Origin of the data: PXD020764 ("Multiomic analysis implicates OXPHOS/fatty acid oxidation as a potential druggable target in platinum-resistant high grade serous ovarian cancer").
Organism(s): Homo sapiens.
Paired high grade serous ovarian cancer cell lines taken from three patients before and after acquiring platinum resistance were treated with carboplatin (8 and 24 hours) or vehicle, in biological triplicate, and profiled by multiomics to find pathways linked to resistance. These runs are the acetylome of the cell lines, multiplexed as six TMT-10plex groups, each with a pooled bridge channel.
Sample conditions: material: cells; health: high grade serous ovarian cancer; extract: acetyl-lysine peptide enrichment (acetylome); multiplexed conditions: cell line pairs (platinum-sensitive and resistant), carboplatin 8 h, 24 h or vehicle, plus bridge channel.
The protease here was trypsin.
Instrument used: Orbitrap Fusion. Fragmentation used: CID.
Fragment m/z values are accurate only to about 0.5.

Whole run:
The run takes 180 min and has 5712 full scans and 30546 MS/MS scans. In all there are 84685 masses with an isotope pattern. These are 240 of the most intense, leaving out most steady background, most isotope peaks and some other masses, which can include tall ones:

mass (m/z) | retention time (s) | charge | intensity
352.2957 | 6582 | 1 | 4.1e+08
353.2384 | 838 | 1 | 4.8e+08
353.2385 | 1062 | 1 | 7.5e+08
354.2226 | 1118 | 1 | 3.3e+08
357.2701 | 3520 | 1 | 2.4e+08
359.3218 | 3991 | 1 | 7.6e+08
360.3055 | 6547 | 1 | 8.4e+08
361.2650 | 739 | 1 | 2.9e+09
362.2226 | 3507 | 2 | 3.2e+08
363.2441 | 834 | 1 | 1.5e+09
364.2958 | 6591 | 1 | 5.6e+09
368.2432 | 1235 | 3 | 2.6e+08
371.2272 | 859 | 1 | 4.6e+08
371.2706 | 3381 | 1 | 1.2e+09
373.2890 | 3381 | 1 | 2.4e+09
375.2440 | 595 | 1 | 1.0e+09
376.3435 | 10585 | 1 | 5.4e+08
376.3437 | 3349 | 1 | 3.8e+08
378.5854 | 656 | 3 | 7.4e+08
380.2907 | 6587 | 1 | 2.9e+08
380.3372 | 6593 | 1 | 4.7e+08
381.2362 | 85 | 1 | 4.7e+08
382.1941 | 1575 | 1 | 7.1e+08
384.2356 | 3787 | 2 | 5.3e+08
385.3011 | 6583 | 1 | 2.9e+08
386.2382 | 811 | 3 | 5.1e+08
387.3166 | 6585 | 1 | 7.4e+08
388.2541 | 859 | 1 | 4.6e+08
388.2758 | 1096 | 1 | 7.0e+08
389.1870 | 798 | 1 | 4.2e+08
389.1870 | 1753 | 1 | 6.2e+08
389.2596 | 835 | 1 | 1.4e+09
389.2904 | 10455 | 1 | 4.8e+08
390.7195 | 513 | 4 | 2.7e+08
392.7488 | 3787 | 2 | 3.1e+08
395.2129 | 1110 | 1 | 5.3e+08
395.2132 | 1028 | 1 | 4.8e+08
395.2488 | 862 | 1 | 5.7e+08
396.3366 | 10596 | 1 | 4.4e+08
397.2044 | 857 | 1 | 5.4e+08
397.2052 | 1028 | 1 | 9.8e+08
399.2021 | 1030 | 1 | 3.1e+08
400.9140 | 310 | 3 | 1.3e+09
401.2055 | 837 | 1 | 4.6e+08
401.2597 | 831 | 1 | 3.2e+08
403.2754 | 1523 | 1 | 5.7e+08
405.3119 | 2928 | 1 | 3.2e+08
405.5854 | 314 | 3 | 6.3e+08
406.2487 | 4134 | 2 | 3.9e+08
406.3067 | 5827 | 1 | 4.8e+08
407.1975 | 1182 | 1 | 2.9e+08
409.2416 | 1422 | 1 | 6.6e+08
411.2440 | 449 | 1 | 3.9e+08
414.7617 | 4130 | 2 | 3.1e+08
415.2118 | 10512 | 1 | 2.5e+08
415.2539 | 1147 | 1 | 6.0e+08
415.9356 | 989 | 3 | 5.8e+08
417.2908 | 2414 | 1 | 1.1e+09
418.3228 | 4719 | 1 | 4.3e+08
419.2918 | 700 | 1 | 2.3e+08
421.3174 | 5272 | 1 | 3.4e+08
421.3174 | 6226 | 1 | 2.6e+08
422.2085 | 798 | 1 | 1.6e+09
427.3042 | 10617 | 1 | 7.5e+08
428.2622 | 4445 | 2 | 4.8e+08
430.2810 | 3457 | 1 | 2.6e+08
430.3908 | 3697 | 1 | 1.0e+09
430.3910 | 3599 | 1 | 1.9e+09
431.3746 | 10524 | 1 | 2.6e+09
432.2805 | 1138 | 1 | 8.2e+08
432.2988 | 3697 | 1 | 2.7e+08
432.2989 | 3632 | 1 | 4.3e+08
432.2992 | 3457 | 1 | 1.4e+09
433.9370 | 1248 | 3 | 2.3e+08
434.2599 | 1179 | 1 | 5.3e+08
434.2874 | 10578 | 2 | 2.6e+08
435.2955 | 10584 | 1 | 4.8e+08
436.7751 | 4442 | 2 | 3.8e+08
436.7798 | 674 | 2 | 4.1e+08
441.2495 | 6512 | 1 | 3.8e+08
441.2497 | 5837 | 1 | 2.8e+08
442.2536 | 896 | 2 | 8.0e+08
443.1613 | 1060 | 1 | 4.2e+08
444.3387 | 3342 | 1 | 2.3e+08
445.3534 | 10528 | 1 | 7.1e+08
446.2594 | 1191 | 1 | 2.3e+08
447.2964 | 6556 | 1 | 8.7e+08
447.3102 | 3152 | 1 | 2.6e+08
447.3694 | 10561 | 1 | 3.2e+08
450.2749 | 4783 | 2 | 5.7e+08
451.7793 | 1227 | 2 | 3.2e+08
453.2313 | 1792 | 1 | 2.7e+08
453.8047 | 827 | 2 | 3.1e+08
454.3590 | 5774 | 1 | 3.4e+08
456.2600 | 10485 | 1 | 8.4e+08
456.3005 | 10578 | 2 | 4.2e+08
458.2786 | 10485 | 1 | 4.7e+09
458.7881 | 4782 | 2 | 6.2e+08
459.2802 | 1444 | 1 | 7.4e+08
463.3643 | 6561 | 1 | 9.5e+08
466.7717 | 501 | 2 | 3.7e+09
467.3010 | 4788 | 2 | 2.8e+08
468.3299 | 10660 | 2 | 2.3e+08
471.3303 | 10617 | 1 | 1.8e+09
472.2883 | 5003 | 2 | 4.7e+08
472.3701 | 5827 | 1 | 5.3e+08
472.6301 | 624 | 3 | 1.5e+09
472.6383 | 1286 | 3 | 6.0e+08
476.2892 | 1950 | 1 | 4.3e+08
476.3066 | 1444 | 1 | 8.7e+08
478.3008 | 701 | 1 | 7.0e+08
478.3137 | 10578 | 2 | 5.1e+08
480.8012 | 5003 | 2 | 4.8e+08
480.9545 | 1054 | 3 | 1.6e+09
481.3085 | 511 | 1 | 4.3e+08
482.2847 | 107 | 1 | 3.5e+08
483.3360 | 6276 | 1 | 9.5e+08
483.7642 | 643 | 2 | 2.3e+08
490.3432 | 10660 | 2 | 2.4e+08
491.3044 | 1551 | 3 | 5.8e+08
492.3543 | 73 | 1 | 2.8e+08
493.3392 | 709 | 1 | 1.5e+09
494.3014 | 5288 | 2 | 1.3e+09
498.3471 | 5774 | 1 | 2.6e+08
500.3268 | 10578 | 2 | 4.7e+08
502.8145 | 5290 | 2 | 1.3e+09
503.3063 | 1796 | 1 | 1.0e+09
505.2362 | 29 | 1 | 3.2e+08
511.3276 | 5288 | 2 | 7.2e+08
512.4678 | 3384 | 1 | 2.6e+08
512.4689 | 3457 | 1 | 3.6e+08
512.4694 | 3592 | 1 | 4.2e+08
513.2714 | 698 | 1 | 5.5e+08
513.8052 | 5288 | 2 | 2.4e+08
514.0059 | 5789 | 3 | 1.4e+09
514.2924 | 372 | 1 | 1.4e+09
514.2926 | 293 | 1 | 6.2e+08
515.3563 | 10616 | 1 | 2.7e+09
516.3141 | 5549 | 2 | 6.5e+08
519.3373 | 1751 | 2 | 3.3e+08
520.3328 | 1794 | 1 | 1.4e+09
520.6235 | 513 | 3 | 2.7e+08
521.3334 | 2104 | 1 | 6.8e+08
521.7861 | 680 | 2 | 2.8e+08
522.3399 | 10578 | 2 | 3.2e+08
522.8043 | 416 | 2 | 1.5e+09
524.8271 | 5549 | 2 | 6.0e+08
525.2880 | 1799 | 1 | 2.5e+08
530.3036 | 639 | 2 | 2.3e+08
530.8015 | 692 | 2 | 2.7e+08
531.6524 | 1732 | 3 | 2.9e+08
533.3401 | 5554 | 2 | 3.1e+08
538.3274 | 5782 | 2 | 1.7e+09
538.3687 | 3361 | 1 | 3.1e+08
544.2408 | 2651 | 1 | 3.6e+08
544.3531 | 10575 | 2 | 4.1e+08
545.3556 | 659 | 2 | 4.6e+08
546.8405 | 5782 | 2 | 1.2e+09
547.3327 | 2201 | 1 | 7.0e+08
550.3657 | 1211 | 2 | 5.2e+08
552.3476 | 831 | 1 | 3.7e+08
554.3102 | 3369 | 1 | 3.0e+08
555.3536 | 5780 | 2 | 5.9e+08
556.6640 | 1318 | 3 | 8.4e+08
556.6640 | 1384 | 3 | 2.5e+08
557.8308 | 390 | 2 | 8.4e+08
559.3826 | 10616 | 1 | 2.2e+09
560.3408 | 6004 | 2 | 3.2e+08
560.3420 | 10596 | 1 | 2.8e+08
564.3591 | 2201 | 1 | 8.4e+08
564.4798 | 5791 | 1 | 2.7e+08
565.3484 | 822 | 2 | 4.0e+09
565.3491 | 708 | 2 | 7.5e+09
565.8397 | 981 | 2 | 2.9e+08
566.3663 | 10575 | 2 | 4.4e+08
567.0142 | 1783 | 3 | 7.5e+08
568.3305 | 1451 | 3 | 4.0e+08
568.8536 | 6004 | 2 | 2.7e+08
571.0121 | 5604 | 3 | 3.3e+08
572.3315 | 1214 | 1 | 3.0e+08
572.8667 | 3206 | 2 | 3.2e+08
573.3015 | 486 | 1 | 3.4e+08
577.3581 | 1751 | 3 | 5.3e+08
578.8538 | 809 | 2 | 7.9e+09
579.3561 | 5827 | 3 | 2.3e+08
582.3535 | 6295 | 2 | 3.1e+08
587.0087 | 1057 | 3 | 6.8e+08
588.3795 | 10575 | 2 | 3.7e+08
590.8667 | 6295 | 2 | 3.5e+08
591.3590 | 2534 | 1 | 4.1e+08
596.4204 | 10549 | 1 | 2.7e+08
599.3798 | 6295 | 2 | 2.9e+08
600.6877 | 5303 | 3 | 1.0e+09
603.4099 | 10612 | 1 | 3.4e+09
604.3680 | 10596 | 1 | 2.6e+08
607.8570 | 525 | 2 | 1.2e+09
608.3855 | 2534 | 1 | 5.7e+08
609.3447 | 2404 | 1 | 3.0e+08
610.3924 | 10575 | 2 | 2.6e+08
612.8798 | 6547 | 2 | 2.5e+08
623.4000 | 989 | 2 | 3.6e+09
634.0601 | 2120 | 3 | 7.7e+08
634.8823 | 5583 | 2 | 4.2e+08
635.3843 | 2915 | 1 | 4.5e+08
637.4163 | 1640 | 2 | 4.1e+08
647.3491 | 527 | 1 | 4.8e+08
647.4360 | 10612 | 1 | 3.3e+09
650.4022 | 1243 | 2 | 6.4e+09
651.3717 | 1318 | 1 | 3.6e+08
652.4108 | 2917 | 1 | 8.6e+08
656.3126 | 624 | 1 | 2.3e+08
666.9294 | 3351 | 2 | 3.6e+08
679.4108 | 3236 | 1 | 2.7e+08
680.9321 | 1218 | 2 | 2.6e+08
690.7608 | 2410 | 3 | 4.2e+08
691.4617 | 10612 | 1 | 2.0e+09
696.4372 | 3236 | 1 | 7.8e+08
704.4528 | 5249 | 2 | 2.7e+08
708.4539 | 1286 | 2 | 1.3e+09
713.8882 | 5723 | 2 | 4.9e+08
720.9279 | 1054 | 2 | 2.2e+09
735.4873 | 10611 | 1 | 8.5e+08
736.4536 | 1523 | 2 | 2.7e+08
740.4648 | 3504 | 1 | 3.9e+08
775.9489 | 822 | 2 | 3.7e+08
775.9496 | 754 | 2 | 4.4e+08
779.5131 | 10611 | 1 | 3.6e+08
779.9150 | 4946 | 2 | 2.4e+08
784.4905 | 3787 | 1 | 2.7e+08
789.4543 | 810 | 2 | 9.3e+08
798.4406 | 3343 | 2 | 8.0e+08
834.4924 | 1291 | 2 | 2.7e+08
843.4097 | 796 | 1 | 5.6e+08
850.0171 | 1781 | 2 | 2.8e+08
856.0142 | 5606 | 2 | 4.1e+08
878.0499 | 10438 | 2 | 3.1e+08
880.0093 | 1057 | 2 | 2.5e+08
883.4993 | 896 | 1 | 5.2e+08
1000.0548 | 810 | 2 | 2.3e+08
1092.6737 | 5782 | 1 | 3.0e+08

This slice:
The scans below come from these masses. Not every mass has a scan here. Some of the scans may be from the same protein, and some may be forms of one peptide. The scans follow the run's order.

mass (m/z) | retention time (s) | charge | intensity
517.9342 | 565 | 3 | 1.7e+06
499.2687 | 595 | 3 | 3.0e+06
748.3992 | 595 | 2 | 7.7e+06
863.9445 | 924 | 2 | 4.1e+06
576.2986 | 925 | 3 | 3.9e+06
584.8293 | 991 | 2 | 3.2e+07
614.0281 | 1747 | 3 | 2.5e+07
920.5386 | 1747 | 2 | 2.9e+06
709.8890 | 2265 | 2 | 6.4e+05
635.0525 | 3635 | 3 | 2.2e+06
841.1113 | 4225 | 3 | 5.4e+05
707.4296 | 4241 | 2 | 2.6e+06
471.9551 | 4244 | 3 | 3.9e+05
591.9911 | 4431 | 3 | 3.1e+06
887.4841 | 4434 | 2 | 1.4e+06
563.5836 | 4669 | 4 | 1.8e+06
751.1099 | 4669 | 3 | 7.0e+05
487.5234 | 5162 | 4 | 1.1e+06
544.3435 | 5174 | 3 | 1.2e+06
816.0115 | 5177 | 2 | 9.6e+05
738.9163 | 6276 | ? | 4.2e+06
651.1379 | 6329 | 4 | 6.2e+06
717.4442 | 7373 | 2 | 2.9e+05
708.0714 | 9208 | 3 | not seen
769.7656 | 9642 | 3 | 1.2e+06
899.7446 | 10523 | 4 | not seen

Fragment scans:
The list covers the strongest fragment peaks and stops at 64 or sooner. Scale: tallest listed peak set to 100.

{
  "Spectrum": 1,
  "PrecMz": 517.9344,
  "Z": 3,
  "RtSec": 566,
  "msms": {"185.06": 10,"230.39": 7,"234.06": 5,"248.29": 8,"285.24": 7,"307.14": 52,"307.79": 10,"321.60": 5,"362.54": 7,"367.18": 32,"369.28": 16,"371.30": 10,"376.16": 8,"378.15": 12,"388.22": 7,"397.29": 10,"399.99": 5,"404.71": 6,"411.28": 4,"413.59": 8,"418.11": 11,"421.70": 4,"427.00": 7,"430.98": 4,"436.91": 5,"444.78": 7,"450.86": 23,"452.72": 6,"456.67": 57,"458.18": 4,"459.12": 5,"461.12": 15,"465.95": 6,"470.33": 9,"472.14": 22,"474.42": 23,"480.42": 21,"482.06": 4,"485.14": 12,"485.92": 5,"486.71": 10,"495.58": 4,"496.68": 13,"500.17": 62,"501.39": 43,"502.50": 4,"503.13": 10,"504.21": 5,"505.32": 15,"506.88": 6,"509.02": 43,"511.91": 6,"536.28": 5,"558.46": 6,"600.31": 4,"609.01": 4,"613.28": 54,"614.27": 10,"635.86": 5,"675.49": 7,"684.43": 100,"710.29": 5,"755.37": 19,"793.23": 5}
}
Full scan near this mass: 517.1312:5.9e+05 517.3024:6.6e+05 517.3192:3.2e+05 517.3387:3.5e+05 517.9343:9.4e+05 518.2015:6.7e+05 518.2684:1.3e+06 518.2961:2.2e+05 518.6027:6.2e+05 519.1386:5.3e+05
Interpreted peaks:
b2+	185.06
y6++	307.14
y7++	371.30
b8-H2O++	397.29
y8++	421.70
y13+++	456.67
y4+	459.12
b9++	470.33
y9++	472.14
y14+++	480.42
y10++	536.28
y11++	600.31
y6+	613.28
y6+ 13C	614.27
y12++	635.86
y13++	684.43
b7+	710.29
Best match: [+42.0106]-AAPAQQTTQPGGGK[+42.0106]R
Certainty: 99%

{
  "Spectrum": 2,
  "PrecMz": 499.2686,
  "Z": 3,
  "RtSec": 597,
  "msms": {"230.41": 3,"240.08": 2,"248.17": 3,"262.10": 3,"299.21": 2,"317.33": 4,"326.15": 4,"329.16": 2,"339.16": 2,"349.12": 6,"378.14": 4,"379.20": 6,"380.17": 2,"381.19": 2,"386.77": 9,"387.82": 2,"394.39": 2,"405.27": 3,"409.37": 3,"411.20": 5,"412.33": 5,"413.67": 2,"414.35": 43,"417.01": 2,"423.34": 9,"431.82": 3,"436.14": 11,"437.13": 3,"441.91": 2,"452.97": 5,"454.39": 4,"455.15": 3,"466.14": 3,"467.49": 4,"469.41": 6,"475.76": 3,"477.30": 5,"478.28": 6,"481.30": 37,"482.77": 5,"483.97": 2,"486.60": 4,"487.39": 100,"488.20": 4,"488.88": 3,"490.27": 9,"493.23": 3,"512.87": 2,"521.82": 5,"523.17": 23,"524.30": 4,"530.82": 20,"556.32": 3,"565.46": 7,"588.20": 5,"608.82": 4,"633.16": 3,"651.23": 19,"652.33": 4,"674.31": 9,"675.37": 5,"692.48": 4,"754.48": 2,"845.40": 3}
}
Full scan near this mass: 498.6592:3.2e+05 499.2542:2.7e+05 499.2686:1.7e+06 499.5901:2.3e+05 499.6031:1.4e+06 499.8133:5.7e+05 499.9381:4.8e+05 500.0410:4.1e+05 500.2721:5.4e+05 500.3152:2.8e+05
Interpreted peaks:
y2+	262.10
y3+	349.12
b2+ or b6-H2O++	414.35
b6++	423.34
y4+	436.14
y4+ 13C	437.13
b7++	487.39
y5+	523.17
y5+ 13C	524.30
b8++	530.82
b4+	588.20
y6+	651.23
y6+ 13C	652.33
b6+	845.40
Best match: [+229.1629]-ALSSSK[+42.0106]QSSSSR
Certainty: 99%

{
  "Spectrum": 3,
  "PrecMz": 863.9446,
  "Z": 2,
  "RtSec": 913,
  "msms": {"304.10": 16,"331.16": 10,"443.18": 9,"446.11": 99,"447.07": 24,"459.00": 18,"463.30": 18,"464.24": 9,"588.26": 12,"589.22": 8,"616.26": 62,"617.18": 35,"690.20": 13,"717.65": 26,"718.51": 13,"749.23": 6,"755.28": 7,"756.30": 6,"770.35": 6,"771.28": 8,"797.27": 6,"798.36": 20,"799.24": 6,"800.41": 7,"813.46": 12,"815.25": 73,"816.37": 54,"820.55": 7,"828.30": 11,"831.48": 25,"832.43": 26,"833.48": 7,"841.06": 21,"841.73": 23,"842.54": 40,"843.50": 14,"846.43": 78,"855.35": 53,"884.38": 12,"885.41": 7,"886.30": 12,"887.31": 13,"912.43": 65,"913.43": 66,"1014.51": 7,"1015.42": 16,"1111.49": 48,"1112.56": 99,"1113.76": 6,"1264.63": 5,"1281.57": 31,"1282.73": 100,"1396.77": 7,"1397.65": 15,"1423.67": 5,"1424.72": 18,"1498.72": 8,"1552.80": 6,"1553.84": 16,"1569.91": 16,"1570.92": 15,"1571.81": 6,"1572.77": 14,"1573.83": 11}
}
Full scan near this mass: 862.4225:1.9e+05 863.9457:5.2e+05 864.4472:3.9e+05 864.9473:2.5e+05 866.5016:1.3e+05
Interpreted peaks:
y2+	304.10
b1+	331.16
b2+	446.11
b2+ 13C	447.07
a3+	588.26
b3+	616.26
b5+	770.35
y7-H2O+	797.27
y7-NH3+	798.36
y7-NH3+ 13C	799.24
a6+	813.46
y7+	815.25
precursor-H2O++	855.35
y8+	886.30
b7+	912.43
y10+	1014.51
y11+	1111.49
y12-NH3+	1264.63
y12+	1281.57
y13+	1396.77
b12+	1423.67
b13+	1552.80
Best match: [+229.1629]-TDK[+42.0106]PGAAPPSTEER
Certainty: 99%

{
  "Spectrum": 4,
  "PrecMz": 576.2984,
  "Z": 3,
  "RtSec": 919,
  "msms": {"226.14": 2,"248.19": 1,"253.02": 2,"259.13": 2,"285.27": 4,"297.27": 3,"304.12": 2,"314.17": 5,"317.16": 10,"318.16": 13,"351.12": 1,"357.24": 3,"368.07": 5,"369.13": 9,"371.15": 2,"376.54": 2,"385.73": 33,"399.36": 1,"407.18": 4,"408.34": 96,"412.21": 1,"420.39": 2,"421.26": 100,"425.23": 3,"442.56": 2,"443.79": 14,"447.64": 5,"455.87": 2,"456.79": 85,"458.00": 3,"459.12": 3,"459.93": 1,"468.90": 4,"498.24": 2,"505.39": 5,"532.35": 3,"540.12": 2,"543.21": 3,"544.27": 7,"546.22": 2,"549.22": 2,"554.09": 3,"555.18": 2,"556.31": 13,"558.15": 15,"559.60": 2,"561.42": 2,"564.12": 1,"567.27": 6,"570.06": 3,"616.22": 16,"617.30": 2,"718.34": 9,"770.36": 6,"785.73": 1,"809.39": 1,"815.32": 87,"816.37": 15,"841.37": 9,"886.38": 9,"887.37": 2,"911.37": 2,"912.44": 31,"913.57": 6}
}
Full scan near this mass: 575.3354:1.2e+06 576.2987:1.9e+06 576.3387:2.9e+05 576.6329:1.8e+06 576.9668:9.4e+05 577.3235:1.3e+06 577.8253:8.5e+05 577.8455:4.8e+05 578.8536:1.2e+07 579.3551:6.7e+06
Same neutral mass as scan 3, in a different charge state and at about the same time. The peaks in common include that scan's b3+, b5+, b7+, y7+ and y8+.
Interpreted peaks:
b4++	357.24
b5++	385.73
y7++	408.34
b6++	421.26
y8++	443.79
b7++	456.79
b8++	505.39
y11++	556.31
b3+	616.22
b3+ 13C	617.30
y6+	718.34
b5+	770.36
y7+	815.32
y7+ 13C	816.37
b6+	841.37
y8+	886.38
y8+ 13C	887.37
b7+	912.44
b7+ 13C	913.57
Best match: [+229.1629]-TDK[+42.0106]PGAAPPSTEER
Certainty: 99%

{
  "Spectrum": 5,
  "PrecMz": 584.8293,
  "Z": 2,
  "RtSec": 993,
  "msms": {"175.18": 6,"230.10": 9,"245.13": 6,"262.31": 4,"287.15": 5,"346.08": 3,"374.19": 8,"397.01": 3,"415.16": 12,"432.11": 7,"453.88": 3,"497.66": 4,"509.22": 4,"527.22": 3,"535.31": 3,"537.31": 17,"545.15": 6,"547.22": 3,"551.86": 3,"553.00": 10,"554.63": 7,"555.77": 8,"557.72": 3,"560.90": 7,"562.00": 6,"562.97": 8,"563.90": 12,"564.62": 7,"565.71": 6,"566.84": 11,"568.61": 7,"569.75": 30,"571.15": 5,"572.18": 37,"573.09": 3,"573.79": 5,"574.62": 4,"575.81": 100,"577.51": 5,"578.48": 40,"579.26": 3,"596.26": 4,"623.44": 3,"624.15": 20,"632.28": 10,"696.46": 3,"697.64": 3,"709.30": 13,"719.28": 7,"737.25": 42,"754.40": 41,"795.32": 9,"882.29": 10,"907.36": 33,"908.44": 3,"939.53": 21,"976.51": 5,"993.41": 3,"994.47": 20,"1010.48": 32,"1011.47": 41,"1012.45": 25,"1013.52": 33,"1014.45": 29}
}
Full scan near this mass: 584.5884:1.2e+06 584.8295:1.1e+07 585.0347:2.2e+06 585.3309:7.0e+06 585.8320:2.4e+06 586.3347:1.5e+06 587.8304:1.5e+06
Interpreted peaks:
b1+	287.15
a2+	346.08
b2+	374.19
y3-NH3+	415.16
y3+	432.11
a3+	509.22
y4-H2O+	527.22
b3+	537.31
y4+	545.15
precursor-H2O++	575.81
b4+	624.15
y5+	632.28
a5+	709.30
b5-H2O+	719.28
b5+	737.25
y6+	795.32
y7+	882.29
b6+	907.36
b6+ 13C	908.44
b7-H2O+	976.51
b7+	994.47
Best match: [+229.1629]-GSYSIK[+42.0106]SR
Certainty: 99%

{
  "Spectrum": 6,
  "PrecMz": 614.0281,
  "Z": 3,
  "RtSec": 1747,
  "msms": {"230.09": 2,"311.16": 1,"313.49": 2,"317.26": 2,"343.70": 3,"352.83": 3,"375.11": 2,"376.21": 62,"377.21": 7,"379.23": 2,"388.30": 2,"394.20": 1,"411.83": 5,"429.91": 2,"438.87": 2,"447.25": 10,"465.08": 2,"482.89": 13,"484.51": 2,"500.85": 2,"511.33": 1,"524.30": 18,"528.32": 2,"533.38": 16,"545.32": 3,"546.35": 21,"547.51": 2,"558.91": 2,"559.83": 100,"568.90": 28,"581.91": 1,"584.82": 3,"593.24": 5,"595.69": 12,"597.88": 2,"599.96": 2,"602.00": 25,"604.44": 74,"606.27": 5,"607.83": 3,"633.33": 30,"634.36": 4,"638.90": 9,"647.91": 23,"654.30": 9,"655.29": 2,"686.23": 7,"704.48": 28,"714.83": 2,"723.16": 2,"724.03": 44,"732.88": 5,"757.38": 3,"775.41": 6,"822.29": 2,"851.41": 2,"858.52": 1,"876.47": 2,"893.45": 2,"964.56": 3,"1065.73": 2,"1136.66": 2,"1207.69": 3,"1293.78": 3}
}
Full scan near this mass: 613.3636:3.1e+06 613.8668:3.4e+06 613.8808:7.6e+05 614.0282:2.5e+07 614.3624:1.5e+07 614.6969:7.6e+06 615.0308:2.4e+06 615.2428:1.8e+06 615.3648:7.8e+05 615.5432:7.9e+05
Interpreted peaks:
y3++	317.26
y4++	352.83
y1+	376.21
y1+ 13C	377.21
b7++	411.83
b8++	447.25
b9++	482.89
y8-H2O++	500.85
b10-H2O++	524.30
y2-H2O+	528.32
b10++	533.38
y9++	545.32
y2+	546.35
y2+ 13C	547.51
b11-H2O++	559.83
b11++	568.90
y10-H2O++	584.82
b12-H2O++ or b12-NH3++	595.69
b12++	604.44
y3+	633.33
y3+ 13C	634.36
b13-H2O++	638.90
b13++	647.91
b5+	654.30
b5+ 13C	655.29
y4+	704.48
b14-H2O++	724.03
y5-H2O+	757.38
y5+	775.41
b7+	822.29
y6+	876.47
b8+	893.45
b9+	964.56
b11+	1136.66
b12+	1207.69
Best match: [+229.1629]-QAGPAPAAATAASK[+42.0106]K[+229.1629]
Certainty: 99%

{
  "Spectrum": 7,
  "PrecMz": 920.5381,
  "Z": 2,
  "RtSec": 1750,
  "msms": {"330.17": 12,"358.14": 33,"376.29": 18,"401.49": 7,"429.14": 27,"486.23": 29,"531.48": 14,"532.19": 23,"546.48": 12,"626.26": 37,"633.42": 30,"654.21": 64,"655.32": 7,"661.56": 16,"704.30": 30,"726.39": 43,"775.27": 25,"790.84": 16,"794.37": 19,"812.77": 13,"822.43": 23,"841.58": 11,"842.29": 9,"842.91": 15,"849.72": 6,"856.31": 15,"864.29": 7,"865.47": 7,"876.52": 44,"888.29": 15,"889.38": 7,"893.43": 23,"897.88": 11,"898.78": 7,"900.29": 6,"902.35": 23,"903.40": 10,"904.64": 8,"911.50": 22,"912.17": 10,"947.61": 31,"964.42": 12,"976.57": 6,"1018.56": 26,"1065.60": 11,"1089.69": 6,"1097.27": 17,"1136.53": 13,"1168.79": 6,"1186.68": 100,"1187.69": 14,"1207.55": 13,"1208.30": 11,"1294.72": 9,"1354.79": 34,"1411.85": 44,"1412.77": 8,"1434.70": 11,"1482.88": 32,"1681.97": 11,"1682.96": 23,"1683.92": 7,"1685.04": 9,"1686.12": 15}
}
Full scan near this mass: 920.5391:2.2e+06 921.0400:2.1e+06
Same neutral mass as scan 6, at another charge and at about the same time. The peaks in common include scan 6's b9+, b11+, b12+, y1+, y2+, y3+, y4+ and y6+.
Interpreted peaks:
a1+	330.17
b1+	358.14
y1+	376.29
b2+	429.14
b3+	486.23
y2+	546.48
a5+	626.26
y3+	633.42
b5+	654.21
b5+ 13C	655.32
y4+	704.30
b7+	822.43
y6+	876.52
b8+	893.43
precursor-H2O++	911.50
y7+	947.61
b9+	964.42
y8+	1018.56
b10+	1065.60
y9+	1089.69
b11+	1136.53
y10-H2O+	1168.79
y10+	1186.68
y10+ 13C	1187.69
b12+	1207.55
b13+	1294.72
y12+	1354.79
y13+	1411.85
y13+ 13C	1412.77
y14+	1482.88
Best match: [+229.1629]-QAGPAPAAATAASK[+42.0106]K[+229.1629]
Certainty: 99%

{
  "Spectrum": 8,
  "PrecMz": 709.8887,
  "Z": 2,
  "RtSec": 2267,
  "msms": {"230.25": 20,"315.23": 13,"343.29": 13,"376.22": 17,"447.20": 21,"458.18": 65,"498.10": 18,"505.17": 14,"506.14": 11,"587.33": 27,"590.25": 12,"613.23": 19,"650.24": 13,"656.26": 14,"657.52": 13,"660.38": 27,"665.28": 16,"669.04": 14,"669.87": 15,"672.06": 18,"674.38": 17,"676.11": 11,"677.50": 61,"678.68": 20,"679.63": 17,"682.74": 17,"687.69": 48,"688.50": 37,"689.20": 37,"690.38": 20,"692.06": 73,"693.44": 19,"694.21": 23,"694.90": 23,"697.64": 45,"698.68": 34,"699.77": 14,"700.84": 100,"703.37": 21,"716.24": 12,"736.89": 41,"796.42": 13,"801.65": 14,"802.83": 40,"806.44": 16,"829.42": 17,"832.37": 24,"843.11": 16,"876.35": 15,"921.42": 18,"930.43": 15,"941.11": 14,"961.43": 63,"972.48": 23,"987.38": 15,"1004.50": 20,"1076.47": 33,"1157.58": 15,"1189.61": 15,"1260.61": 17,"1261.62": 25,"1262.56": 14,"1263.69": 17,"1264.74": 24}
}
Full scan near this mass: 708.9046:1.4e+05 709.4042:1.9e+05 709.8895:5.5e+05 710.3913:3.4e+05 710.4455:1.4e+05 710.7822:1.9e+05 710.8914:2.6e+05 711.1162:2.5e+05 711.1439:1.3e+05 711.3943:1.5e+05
Interpreted peaks:
a1+	315.23
b1+	343.29
b2+	458.18
b3+	587.33
y5+	590.25
precursor-H2O++	700.84
y6+	703.37
b4+	716.24
b5+	829.42
y7+	832.37
b6+	930.43
y8+	961.43
b7+	987.38
y9+	1076.47
b8+	1157.58
Best match: [+229.1629]-IDEELTGK[+42.0106]SR
Certainty: 99%

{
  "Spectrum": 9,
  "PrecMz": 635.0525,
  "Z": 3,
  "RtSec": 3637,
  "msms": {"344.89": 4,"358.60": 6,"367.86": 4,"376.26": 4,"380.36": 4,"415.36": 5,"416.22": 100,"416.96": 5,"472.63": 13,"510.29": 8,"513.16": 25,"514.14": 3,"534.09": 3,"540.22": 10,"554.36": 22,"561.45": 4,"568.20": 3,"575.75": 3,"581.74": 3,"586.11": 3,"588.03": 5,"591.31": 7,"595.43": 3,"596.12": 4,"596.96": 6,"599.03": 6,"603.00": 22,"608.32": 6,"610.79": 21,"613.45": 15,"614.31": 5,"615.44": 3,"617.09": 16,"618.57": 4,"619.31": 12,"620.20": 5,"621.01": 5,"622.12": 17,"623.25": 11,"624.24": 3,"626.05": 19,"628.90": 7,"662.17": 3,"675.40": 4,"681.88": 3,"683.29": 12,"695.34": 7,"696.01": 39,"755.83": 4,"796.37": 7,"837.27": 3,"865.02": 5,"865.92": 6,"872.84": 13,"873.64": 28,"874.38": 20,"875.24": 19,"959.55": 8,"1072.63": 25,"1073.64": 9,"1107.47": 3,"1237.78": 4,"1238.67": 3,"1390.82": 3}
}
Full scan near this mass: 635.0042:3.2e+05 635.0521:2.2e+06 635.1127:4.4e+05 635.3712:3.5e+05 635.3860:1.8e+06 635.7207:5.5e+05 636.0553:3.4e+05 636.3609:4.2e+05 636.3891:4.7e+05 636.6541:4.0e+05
Interpreted peaks:
y3+	416.22
b4++	472.63
y4+	513.16
y4+ 13C	514.14
b5++	554.36
b6++	610.79
y5+	683.29
b7++	696.01
y6+	796.37
b10++	865.02
y7+	959.55
y8+	1072.63
y8+ 13C	1073.64
b5+	1107.47
b7+	1390.82
Best match: [+229.1629]-K[+229.1629]EDLYLK[+42.0106]PIQR
Certainty: 99%

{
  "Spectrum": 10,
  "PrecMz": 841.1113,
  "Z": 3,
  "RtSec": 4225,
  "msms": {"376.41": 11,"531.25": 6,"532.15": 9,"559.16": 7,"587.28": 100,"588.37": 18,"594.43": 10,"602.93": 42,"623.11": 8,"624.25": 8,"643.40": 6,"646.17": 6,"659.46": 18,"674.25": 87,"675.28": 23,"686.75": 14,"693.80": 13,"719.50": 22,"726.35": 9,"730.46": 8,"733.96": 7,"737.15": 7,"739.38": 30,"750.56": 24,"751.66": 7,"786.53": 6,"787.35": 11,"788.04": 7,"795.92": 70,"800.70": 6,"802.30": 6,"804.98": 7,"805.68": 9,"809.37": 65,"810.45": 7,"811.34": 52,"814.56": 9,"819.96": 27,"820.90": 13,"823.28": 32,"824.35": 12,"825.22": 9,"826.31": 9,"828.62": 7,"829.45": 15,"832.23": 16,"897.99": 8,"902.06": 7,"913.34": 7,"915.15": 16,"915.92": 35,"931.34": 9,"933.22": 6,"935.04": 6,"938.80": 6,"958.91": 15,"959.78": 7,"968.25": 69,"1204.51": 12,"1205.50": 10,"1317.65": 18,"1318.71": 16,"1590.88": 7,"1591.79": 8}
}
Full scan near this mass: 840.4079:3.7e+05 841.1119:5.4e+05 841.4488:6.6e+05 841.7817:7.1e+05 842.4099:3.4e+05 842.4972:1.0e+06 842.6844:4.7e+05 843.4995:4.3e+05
Interpreted peaks:
y1+	376.41
a3+	531.25
b3+	559.16
y3+	587.28
y3+ 13C	588.37
b9++	602.93
b4+	646.17
y9++ or b10++	659.46
y4+	674.25
y4+ 13C	675.28
b11-H2O++	730.46
b11++	739.38
b12++	795.92
y12++	809.37
y5-H2O+	826.31
y6-H2O+	913.34
b14-H2O++ or b14-NH3++	915.92
y6+	931.34
y14++	938.80
b15-H2O++	958.91
b15++	968.25
y8+ or b9+	1204.51
y9+ or b10+	1317.65
b12+	1590.88
b12+ 13C	1591.79
Best match: [+229.1629]-ETVSEESNVLC[+57.0215]LSK[+42.0106]SPNK[+229.1629]
Certainty: 99%

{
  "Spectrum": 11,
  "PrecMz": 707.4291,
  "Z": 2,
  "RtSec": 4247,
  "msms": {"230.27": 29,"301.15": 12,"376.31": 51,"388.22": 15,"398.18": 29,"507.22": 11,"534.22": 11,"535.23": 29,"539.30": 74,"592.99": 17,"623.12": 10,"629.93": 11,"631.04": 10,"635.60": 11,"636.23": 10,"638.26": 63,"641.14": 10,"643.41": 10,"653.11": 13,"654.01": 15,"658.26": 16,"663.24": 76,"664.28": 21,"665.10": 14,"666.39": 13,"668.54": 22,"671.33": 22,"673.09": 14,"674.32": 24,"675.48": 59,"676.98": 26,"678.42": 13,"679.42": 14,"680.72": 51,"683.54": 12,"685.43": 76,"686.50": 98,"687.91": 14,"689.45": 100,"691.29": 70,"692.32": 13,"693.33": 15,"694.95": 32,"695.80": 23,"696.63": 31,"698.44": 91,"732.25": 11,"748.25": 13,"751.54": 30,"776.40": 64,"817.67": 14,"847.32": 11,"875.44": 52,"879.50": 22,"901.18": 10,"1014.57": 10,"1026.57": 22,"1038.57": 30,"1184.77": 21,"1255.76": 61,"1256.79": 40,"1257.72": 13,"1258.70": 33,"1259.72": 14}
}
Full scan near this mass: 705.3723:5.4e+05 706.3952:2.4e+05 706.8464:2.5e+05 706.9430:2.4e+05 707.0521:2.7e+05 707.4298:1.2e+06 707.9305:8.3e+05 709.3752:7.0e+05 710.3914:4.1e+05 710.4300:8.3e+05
Interpreted peaks:
y1+ or y4++	376.31
b2+	388.22
a3+	507.22
b3+	535.23
y2+	539.30
y3+	638.26
b4+	663.24
b4+ 13C	664.28
precursor-H2O++	698.44
y4+	751.54
b5+	776.40
b6+	875.44
y5+	879.50
y6+	1026.57
b7+	1038.57
Best match: [+229.1629]-GTFQIVYK[+229.1629]
Certainty: 99%

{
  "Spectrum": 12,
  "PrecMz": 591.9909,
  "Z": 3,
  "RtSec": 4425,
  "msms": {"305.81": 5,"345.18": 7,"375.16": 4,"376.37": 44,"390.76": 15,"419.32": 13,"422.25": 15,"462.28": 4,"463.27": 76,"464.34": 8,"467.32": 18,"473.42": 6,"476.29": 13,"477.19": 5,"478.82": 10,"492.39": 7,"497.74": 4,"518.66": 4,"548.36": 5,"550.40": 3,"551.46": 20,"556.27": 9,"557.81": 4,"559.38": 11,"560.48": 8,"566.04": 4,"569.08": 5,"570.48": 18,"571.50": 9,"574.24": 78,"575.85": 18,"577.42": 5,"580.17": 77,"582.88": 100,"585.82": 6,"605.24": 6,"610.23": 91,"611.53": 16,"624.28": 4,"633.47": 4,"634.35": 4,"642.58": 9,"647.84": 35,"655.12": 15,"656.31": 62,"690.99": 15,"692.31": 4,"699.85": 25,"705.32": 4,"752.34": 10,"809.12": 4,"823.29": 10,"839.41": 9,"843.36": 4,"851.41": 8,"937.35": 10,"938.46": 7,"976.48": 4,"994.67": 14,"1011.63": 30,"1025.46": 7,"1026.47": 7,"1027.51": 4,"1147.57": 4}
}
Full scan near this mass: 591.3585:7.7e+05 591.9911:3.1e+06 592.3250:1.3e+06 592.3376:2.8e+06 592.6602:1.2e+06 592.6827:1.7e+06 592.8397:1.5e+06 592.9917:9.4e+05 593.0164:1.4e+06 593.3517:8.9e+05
Interpreted peaks:
y3++	305.81
y1+	376.37
y4++	390.76
y5++	419.32
y2+	463.27
y2+ 13C	464.34
y6-H2O++	467.32
y6++	476.29
b7++	497.74
y8-H2O++	551.46
b8-NH3++ or b8-H2O++	574.24
b8++	582.88
y3+	610.23
b3+	655.12
b9++	656.31
b10-H2O++ or y10++	690.99
b10++	699.85
b4+	752.34
b5+	823.29
b6+	937.35
b6+ 13C	938.46
Best match: [+229.1629]-YFDPANGK[+42.0106]FSK[+229.1629]
Certainty: 99%

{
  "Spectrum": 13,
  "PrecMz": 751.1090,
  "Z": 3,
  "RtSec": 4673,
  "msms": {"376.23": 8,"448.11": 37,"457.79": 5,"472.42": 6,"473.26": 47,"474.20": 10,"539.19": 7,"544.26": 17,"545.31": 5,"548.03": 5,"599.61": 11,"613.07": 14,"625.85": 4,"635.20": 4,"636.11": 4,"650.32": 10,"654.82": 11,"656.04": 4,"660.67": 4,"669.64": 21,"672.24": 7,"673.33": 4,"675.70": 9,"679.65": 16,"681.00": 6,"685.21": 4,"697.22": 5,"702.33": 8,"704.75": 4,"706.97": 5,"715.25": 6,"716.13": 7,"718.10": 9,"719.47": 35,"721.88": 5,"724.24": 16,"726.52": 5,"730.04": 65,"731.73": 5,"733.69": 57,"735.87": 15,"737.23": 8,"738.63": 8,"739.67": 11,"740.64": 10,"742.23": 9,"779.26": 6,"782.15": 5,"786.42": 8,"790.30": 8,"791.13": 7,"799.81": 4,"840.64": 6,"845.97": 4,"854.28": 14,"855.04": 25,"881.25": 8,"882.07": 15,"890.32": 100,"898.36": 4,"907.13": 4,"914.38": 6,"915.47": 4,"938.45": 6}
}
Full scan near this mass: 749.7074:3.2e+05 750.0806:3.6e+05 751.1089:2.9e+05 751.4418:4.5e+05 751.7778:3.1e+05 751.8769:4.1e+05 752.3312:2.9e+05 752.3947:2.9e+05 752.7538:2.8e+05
Interpreted peaks:
y1+	376.23
y2+	473.26
y2+ 13C	474.20
y3+	544.26
y3+ 13C	545.31
b8++	613.07
b9++ or y9++	669.64
b10++	733.69
y5+	786.42
b12++	854.28
b13++	890.32
Best match: [+229.1629]-LHHVVVYFIQNQAPK[+229.1629]
Certainty: 99%

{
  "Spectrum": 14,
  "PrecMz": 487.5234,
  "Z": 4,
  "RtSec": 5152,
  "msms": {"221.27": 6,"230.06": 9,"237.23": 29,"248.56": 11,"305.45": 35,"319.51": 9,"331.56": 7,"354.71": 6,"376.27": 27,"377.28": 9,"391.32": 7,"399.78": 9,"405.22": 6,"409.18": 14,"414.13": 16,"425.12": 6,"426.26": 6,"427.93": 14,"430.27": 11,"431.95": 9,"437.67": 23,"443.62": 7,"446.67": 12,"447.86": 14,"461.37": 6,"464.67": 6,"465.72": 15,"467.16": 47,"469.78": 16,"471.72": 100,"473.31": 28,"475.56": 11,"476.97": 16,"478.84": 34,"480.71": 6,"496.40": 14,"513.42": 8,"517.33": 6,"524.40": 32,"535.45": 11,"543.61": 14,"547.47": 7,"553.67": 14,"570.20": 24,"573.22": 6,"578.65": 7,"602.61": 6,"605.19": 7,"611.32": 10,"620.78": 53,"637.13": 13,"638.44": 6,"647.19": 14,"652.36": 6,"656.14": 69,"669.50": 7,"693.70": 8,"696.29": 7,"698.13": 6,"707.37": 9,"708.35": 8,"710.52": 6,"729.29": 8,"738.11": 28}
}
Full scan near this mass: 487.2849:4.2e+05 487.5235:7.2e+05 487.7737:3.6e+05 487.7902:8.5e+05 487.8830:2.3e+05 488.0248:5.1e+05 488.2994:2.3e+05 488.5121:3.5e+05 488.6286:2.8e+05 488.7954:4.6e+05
Interpreted peaks:
y1+	376.27
y5++	427.93
y2+	473.31
y10+++	475.56
b6++	478.84
y6++ or a2+	496.40
b2+ or y11+++	524.40
b7++	547.47
y7++	570.20
b8++ or y8++	620.78
y9++	656.14
b9++	669.50
y4+	707.37
b10++	738.11
Best match: [+229.1629]-M[+15.9949]FIATFHFPHPK[+229.1629]
Certainty: 99%

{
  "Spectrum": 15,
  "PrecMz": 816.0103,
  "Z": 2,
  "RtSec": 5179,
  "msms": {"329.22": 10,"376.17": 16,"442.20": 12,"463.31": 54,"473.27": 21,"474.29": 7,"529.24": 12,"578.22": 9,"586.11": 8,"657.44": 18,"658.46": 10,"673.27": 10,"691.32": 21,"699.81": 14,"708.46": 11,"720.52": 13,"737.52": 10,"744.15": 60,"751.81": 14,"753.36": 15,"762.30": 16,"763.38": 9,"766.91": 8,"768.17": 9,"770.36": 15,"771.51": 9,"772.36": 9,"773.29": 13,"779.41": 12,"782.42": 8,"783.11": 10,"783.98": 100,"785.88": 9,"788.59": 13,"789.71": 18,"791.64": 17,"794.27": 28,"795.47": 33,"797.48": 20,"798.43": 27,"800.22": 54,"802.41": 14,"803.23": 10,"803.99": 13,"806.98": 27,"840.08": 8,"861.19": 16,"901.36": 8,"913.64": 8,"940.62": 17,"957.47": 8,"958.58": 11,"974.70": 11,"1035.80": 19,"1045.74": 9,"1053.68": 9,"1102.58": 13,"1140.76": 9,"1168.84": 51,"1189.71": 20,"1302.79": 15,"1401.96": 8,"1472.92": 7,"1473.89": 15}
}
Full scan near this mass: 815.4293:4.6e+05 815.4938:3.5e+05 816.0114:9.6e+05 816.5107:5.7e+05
Interpreted peaks:
b1+	329.22
y1+	376.17
b2+	442.20
y2+	463.31
b3+	529.24
y3+	578.22
b5+	657.44
b5+ 13C	658.46
y4+	691.32
b6+	770.36
b6+ 13C	771.51
precursor-H2O++	806.98
b7+	940.62
y6-NH3+	957.47
y6+	974.70
b8-H2O+	1035.80
y7+	1045.74
b8+	1053.68
y8+	1102.58
b9+	1168.84
y9+	1189.71
y10+	1302.79
Best match: [+229.1629]-VLSGALK[+42.0106]LDSK[+229.1629]
Certainty: 99%

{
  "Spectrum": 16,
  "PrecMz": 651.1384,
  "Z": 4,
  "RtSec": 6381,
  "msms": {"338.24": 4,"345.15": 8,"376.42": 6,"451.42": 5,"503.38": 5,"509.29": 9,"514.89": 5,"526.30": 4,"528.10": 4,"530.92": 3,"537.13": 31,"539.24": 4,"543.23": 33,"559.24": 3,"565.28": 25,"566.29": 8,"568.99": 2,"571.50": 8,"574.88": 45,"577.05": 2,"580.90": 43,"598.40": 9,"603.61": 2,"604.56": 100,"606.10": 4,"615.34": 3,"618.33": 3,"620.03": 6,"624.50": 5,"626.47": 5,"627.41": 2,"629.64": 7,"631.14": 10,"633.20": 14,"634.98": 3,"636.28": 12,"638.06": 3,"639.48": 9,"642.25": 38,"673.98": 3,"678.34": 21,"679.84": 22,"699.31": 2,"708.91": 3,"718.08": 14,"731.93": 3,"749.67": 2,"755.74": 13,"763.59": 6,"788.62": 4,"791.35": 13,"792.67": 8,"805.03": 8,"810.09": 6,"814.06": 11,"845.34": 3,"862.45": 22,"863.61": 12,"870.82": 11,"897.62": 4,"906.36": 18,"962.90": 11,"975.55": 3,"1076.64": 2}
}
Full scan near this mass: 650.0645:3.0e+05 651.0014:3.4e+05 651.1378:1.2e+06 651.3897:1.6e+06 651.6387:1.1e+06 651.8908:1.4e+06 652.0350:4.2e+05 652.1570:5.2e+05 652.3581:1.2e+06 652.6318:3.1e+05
Interpreted peaks:
b1+	345.15
y3-H2O+	618.33
b9++	633.20
y3+	636.28
b5+	791.35
y5+	862.45
y5+ 13C	863.61
y6+	975.55
y7+	1076.64
Best match: [+229.1629]-DDFSPRFVALFTLLLFLK[+229.1629] via the M+1 peak
Certainty: 60%

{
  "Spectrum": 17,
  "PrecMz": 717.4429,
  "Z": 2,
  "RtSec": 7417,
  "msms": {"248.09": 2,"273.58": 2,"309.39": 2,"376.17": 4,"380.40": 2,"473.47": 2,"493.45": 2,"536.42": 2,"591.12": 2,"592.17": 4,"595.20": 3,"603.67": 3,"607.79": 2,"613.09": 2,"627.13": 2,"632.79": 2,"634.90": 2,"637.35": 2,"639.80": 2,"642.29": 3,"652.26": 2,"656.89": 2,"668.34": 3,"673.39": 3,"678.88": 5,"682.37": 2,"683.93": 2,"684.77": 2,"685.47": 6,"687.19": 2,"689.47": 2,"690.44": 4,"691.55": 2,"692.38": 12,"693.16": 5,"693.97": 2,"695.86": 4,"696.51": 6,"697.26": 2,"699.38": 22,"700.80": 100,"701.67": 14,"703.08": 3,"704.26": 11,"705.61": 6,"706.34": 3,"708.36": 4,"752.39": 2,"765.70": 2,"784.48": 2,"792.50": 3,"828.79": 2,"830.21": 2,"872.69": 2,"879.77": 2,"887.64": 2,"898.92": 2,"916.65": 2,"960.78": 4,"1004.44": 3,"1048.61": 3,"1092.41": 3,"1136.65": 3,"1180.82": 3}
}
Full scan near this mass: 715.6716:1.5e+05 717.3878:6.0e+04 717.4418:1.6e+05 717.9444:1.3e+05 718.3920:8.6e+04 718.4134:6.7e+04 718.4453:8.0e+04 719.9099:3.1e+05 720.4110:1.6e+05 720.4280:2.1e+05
Interpreted peaks: no ion series assigned
Best match: no confident match

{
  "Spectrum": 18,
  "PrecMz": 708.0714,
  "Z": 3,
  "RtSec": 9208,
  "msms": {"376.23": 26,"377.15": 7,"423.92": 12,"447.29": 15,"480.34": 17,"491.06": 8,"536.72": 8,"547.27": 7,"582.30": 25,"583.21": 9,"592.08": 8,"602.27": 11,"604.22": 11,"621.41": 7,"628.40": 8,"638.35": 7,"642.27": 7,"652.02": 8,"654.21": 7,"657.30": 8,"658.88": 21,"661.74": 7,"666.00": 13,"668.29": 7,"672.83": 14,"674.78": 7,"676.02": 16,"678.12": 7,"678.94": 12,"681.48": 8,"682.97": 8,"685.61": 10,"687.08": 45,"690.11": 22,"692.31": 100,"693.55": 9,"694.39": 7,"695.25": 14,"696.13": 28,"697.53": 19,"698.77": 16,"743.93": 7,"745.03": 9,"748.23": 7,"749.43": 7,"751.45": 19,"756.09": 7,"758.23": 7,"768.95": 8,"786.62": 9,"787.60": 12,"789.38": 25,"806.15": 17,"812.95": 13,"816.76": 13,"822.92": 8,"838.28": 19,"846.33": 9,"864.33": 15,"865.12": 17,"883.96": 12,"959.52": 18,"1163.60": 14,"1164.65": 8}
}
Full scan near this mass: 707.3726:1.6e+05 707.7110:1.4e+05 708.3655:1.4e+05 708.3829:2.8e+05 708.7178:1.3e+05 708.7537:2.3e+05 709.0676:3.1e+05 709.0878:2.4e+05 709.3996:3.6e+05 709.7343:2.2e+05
Interpreted peaks:
y1+	376.23
y1+ 13C	377.15
y2+	447.29
b8++	536.72
y9++	582.30
b11++	657.30
b13++	787.60
b14++	838.28
b7+	959.52
Best match: [+229.1629]-DSNGNLELAVAFLTAK[+229.1629] via the M+1 peak
Certainty: 60%

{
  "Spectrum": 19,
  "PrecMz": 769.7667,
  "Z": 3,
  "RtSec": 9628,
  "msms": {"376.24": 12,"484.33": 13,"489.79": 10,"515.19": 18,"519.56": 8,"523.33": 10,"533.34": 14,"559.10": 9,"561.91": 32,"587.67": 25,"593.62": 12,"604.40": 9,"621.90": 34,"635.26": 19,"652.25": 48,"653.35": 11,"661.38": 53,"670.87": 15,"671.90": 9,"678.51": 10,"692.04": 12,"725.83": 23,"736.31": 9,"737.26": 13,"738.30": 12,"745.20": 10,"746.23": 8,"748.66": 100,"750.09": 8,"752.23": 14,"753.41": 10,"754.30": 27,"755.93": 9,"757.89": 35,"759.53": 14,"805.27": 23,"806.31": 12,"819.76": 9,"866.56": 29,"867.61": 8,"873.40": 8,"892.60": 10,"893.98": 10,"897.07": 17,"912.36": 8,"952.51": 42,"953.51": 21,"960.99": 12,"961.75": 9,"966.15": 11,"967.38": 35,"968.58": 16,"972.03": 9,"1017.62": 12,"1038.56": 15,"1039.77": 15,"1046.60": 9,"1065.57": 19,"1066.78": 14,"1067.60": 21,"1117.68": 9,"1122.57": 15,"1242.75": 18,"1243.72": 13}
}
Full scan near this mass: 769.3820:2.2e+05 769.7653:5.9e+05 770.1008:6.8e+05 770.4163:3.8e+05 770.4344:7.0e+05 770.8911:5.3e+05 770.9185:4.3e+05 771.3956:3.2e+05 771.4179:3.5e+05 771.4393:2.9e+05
Interpreted peaks:
y4+	515.19
b9++	561.91
y10++	593.62
b3+	604.40
y11++	621.90
b10++ or y5-NH3+	635.26
y5+	652.25
y5+ 13C	653.35
b11++	670.87
y12++	678.51
y13++	752.23
b6+	805.27
b6+ 13C	806.31
y7+	866.56
y7+ 13C	867.61
b15++	897.07
b7+	952.51
b7+ 13C	953.51
b16++	960.99
y18++	966.15
y8+	967.38
b17++	1017.62
y9+	1038.56
b8+	1065.57
b9+	1122.57
y11+	1242.75
y11+ 13C	1243.72
Best match: [+229.1629]-FLNSGGFIGFATTIHQIVR
Certainty: 99%

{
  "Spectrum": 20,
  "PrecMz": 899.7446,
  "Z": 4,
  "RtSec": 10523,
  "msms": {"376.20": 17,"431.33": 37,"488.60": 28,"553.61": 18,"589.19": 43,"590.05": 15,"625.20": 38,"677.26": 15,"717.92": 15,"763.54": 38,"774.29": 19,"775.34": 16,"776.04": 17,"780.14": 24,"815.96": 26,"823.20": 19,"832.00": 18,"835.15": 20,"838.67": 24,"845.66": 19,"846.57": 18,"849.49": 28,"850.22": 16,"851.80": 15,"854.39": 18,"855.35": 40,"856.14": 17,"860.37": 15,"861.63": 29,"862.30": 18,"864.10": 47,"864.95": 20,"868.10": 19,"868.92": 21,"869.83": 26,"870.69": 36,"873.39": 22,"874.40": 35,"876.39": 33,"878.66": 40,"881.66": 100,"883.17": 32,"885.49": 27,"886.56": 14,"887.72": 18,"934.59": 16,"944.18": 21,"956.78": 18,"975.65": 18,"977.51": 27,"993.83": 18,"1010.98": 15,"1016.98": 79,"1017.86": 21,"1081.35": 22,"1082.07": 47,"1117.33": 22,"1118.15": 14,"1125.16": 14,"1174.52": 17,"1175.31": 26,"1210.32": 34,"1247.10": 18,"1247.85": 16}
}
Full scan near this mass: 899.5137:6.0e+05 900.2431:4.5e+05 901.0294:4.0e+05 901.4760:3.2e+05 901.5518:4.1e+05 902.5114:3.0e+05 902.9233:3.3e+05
Interpreted peaks:
y1+	376.20
b5+	763.54
y4+	780.14
y21+++	874.40
b6+	876.39
b15-H2O++	878.66
b15++	887.72
b7+	975.65
y15++	1016.98
y16++	1081.35
y18++	1174.52
b21++	1247.10
Best match: [+229.1629]-GISEFIVMAADAEPLEIILHLPLLC[+57.0215]EDK[+229.1629] via the M+1 peak
Certainty: 70%

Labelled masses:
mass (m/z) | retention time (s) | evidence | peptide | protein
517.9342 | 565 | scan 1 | [+42.0106]-AAPAQQTTQPGGGK[+42.0106]R | THUMPD1
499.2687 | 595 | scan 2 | [+229.1629]-ALSSSK[+42.0106]QSSSSR | SUB1
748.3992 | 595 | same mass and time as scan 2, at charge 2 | [+229.1629]-ALSSSK[+42.0106]QSSSSR | SUB1
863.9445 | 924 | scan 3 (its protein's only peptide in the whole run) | [+229.1629]-TDK[+42.0106]PGAAPPSTEER | MED12 (rests on one peptide)
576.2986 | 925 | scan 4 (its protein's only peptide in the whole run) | [+229.1629]-TDK[+42.0106]PGAAPPSTEER | MED12 (rests on one peptide)
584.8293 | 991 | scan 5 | [+229.1629]-GSYSIK[+42.0106]SR | ARHGDIA
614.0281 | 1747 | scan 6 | [+229.1629]-QAGPAPAAATAASK[+42.0106]K[+229.1629] | DIDO1
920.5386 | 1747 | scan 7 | [+229.1629]-QAGPAPAAATAASK[+42.0106]K[+229.1629] | DIDO1
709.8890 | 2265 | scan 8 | [+229.1629]-IDEELTGK[+42.0106]SR | NUP85
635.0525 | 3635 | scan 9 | [+229.1629]-K[+229.1629]EDLYLK[+42.0106]PIQR | EEF2
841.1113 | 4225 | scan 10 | [+229.1629]-ETVSEESNVLC[+57.0215]LSK[+42.0106]SPNK[+229.1629] | EEF2
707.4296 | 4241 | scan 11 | [+229.1629]-GTFQIVYK[+229.1629] | THUMPD1
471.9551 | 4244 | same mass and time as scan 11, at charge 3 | [+229.1629]-GTFQIVYK[+229.1629] | THUMPD1
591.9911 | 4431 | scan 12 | [+229.1629]-YFDPANGK[+42.0106]FSK[+229.1629] | EEF2
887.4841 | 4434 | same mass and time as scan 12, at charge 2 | [+229.1629]-YFDPANGK[+42.0106]FSK[+229.1629] | EEF2
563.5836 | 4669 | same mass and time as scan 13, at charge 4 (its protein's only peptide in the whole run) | [+229.1629]-LHHVVVYFIQNQAPK[+229.1629] | USP25 (rests on one peptide)
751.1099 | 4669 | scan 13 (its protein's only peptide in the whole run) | [+229.1629]-LHHVVVYFIQNQAPK[+229.1629] | USP25 (rests on one peptide)
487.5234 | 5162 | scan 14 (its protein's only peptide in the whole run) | [+229.1629]-M[+15.9949]FIATFHFPHPK[+229.1629] | TOR3A (rests on one peptide)
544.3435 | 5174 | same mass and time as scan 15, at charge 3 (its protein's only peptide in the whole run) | [+229.1629]-VLSGALK[+42.0106]LDSK[+229.1629] | ECHDC1 (rests on one peptide)
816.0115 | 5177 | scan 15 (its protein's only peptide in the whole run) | [+229.1629]-VLSGALK[+42.0106]LDSK[+229.1629] | ECHDC1 (rests on one peptide)
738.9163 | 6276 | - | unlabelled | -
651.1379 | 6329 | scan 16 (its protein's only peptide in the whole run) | [+229.1629]-DDFSPRFVALFTLLLFLK[+229.1629] via the M+1 peak (uncertain) | SYVN1, if the peptide is right (rests on one peptide)
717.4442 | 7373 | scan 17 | unlabelled | -
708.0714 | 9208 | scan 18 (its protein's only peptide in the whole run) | [+229.1629]-DSNGNLELAVAFLTAK[+229.1629] via the M+1 peak (uncertain) | USP25, if the peptide is right (rests on one peptide)
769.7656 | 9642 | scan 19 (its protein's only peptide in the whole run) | [+229.1629]-FLNSGGFIGFATTIHQIVR | PLOD3 (rests on one peptide)
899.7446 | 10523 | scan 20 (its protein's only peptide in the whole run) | [+229.1629]-GISEFIVMAADAEPLEIILHLPLLC[+57.0215]EDK[+229.1629] via the M+1 peak (uncertain) | SNU13, if the peptide is right (rests on one peptide)

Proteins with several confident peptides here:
- Scans 1 and 11: 2 peptides of THUMP domain-containing protein 1 (THUMPD1, Q9NXG2). These scans cover residues 2-16 and 194-201 of its 353 residues.
- Scans 9, 10 and 12: 3 peptides of Elongation factor 2 (EEF2, P13639). These scans cover residues 265-275, 439-449 and 581-598 of its 858 residues.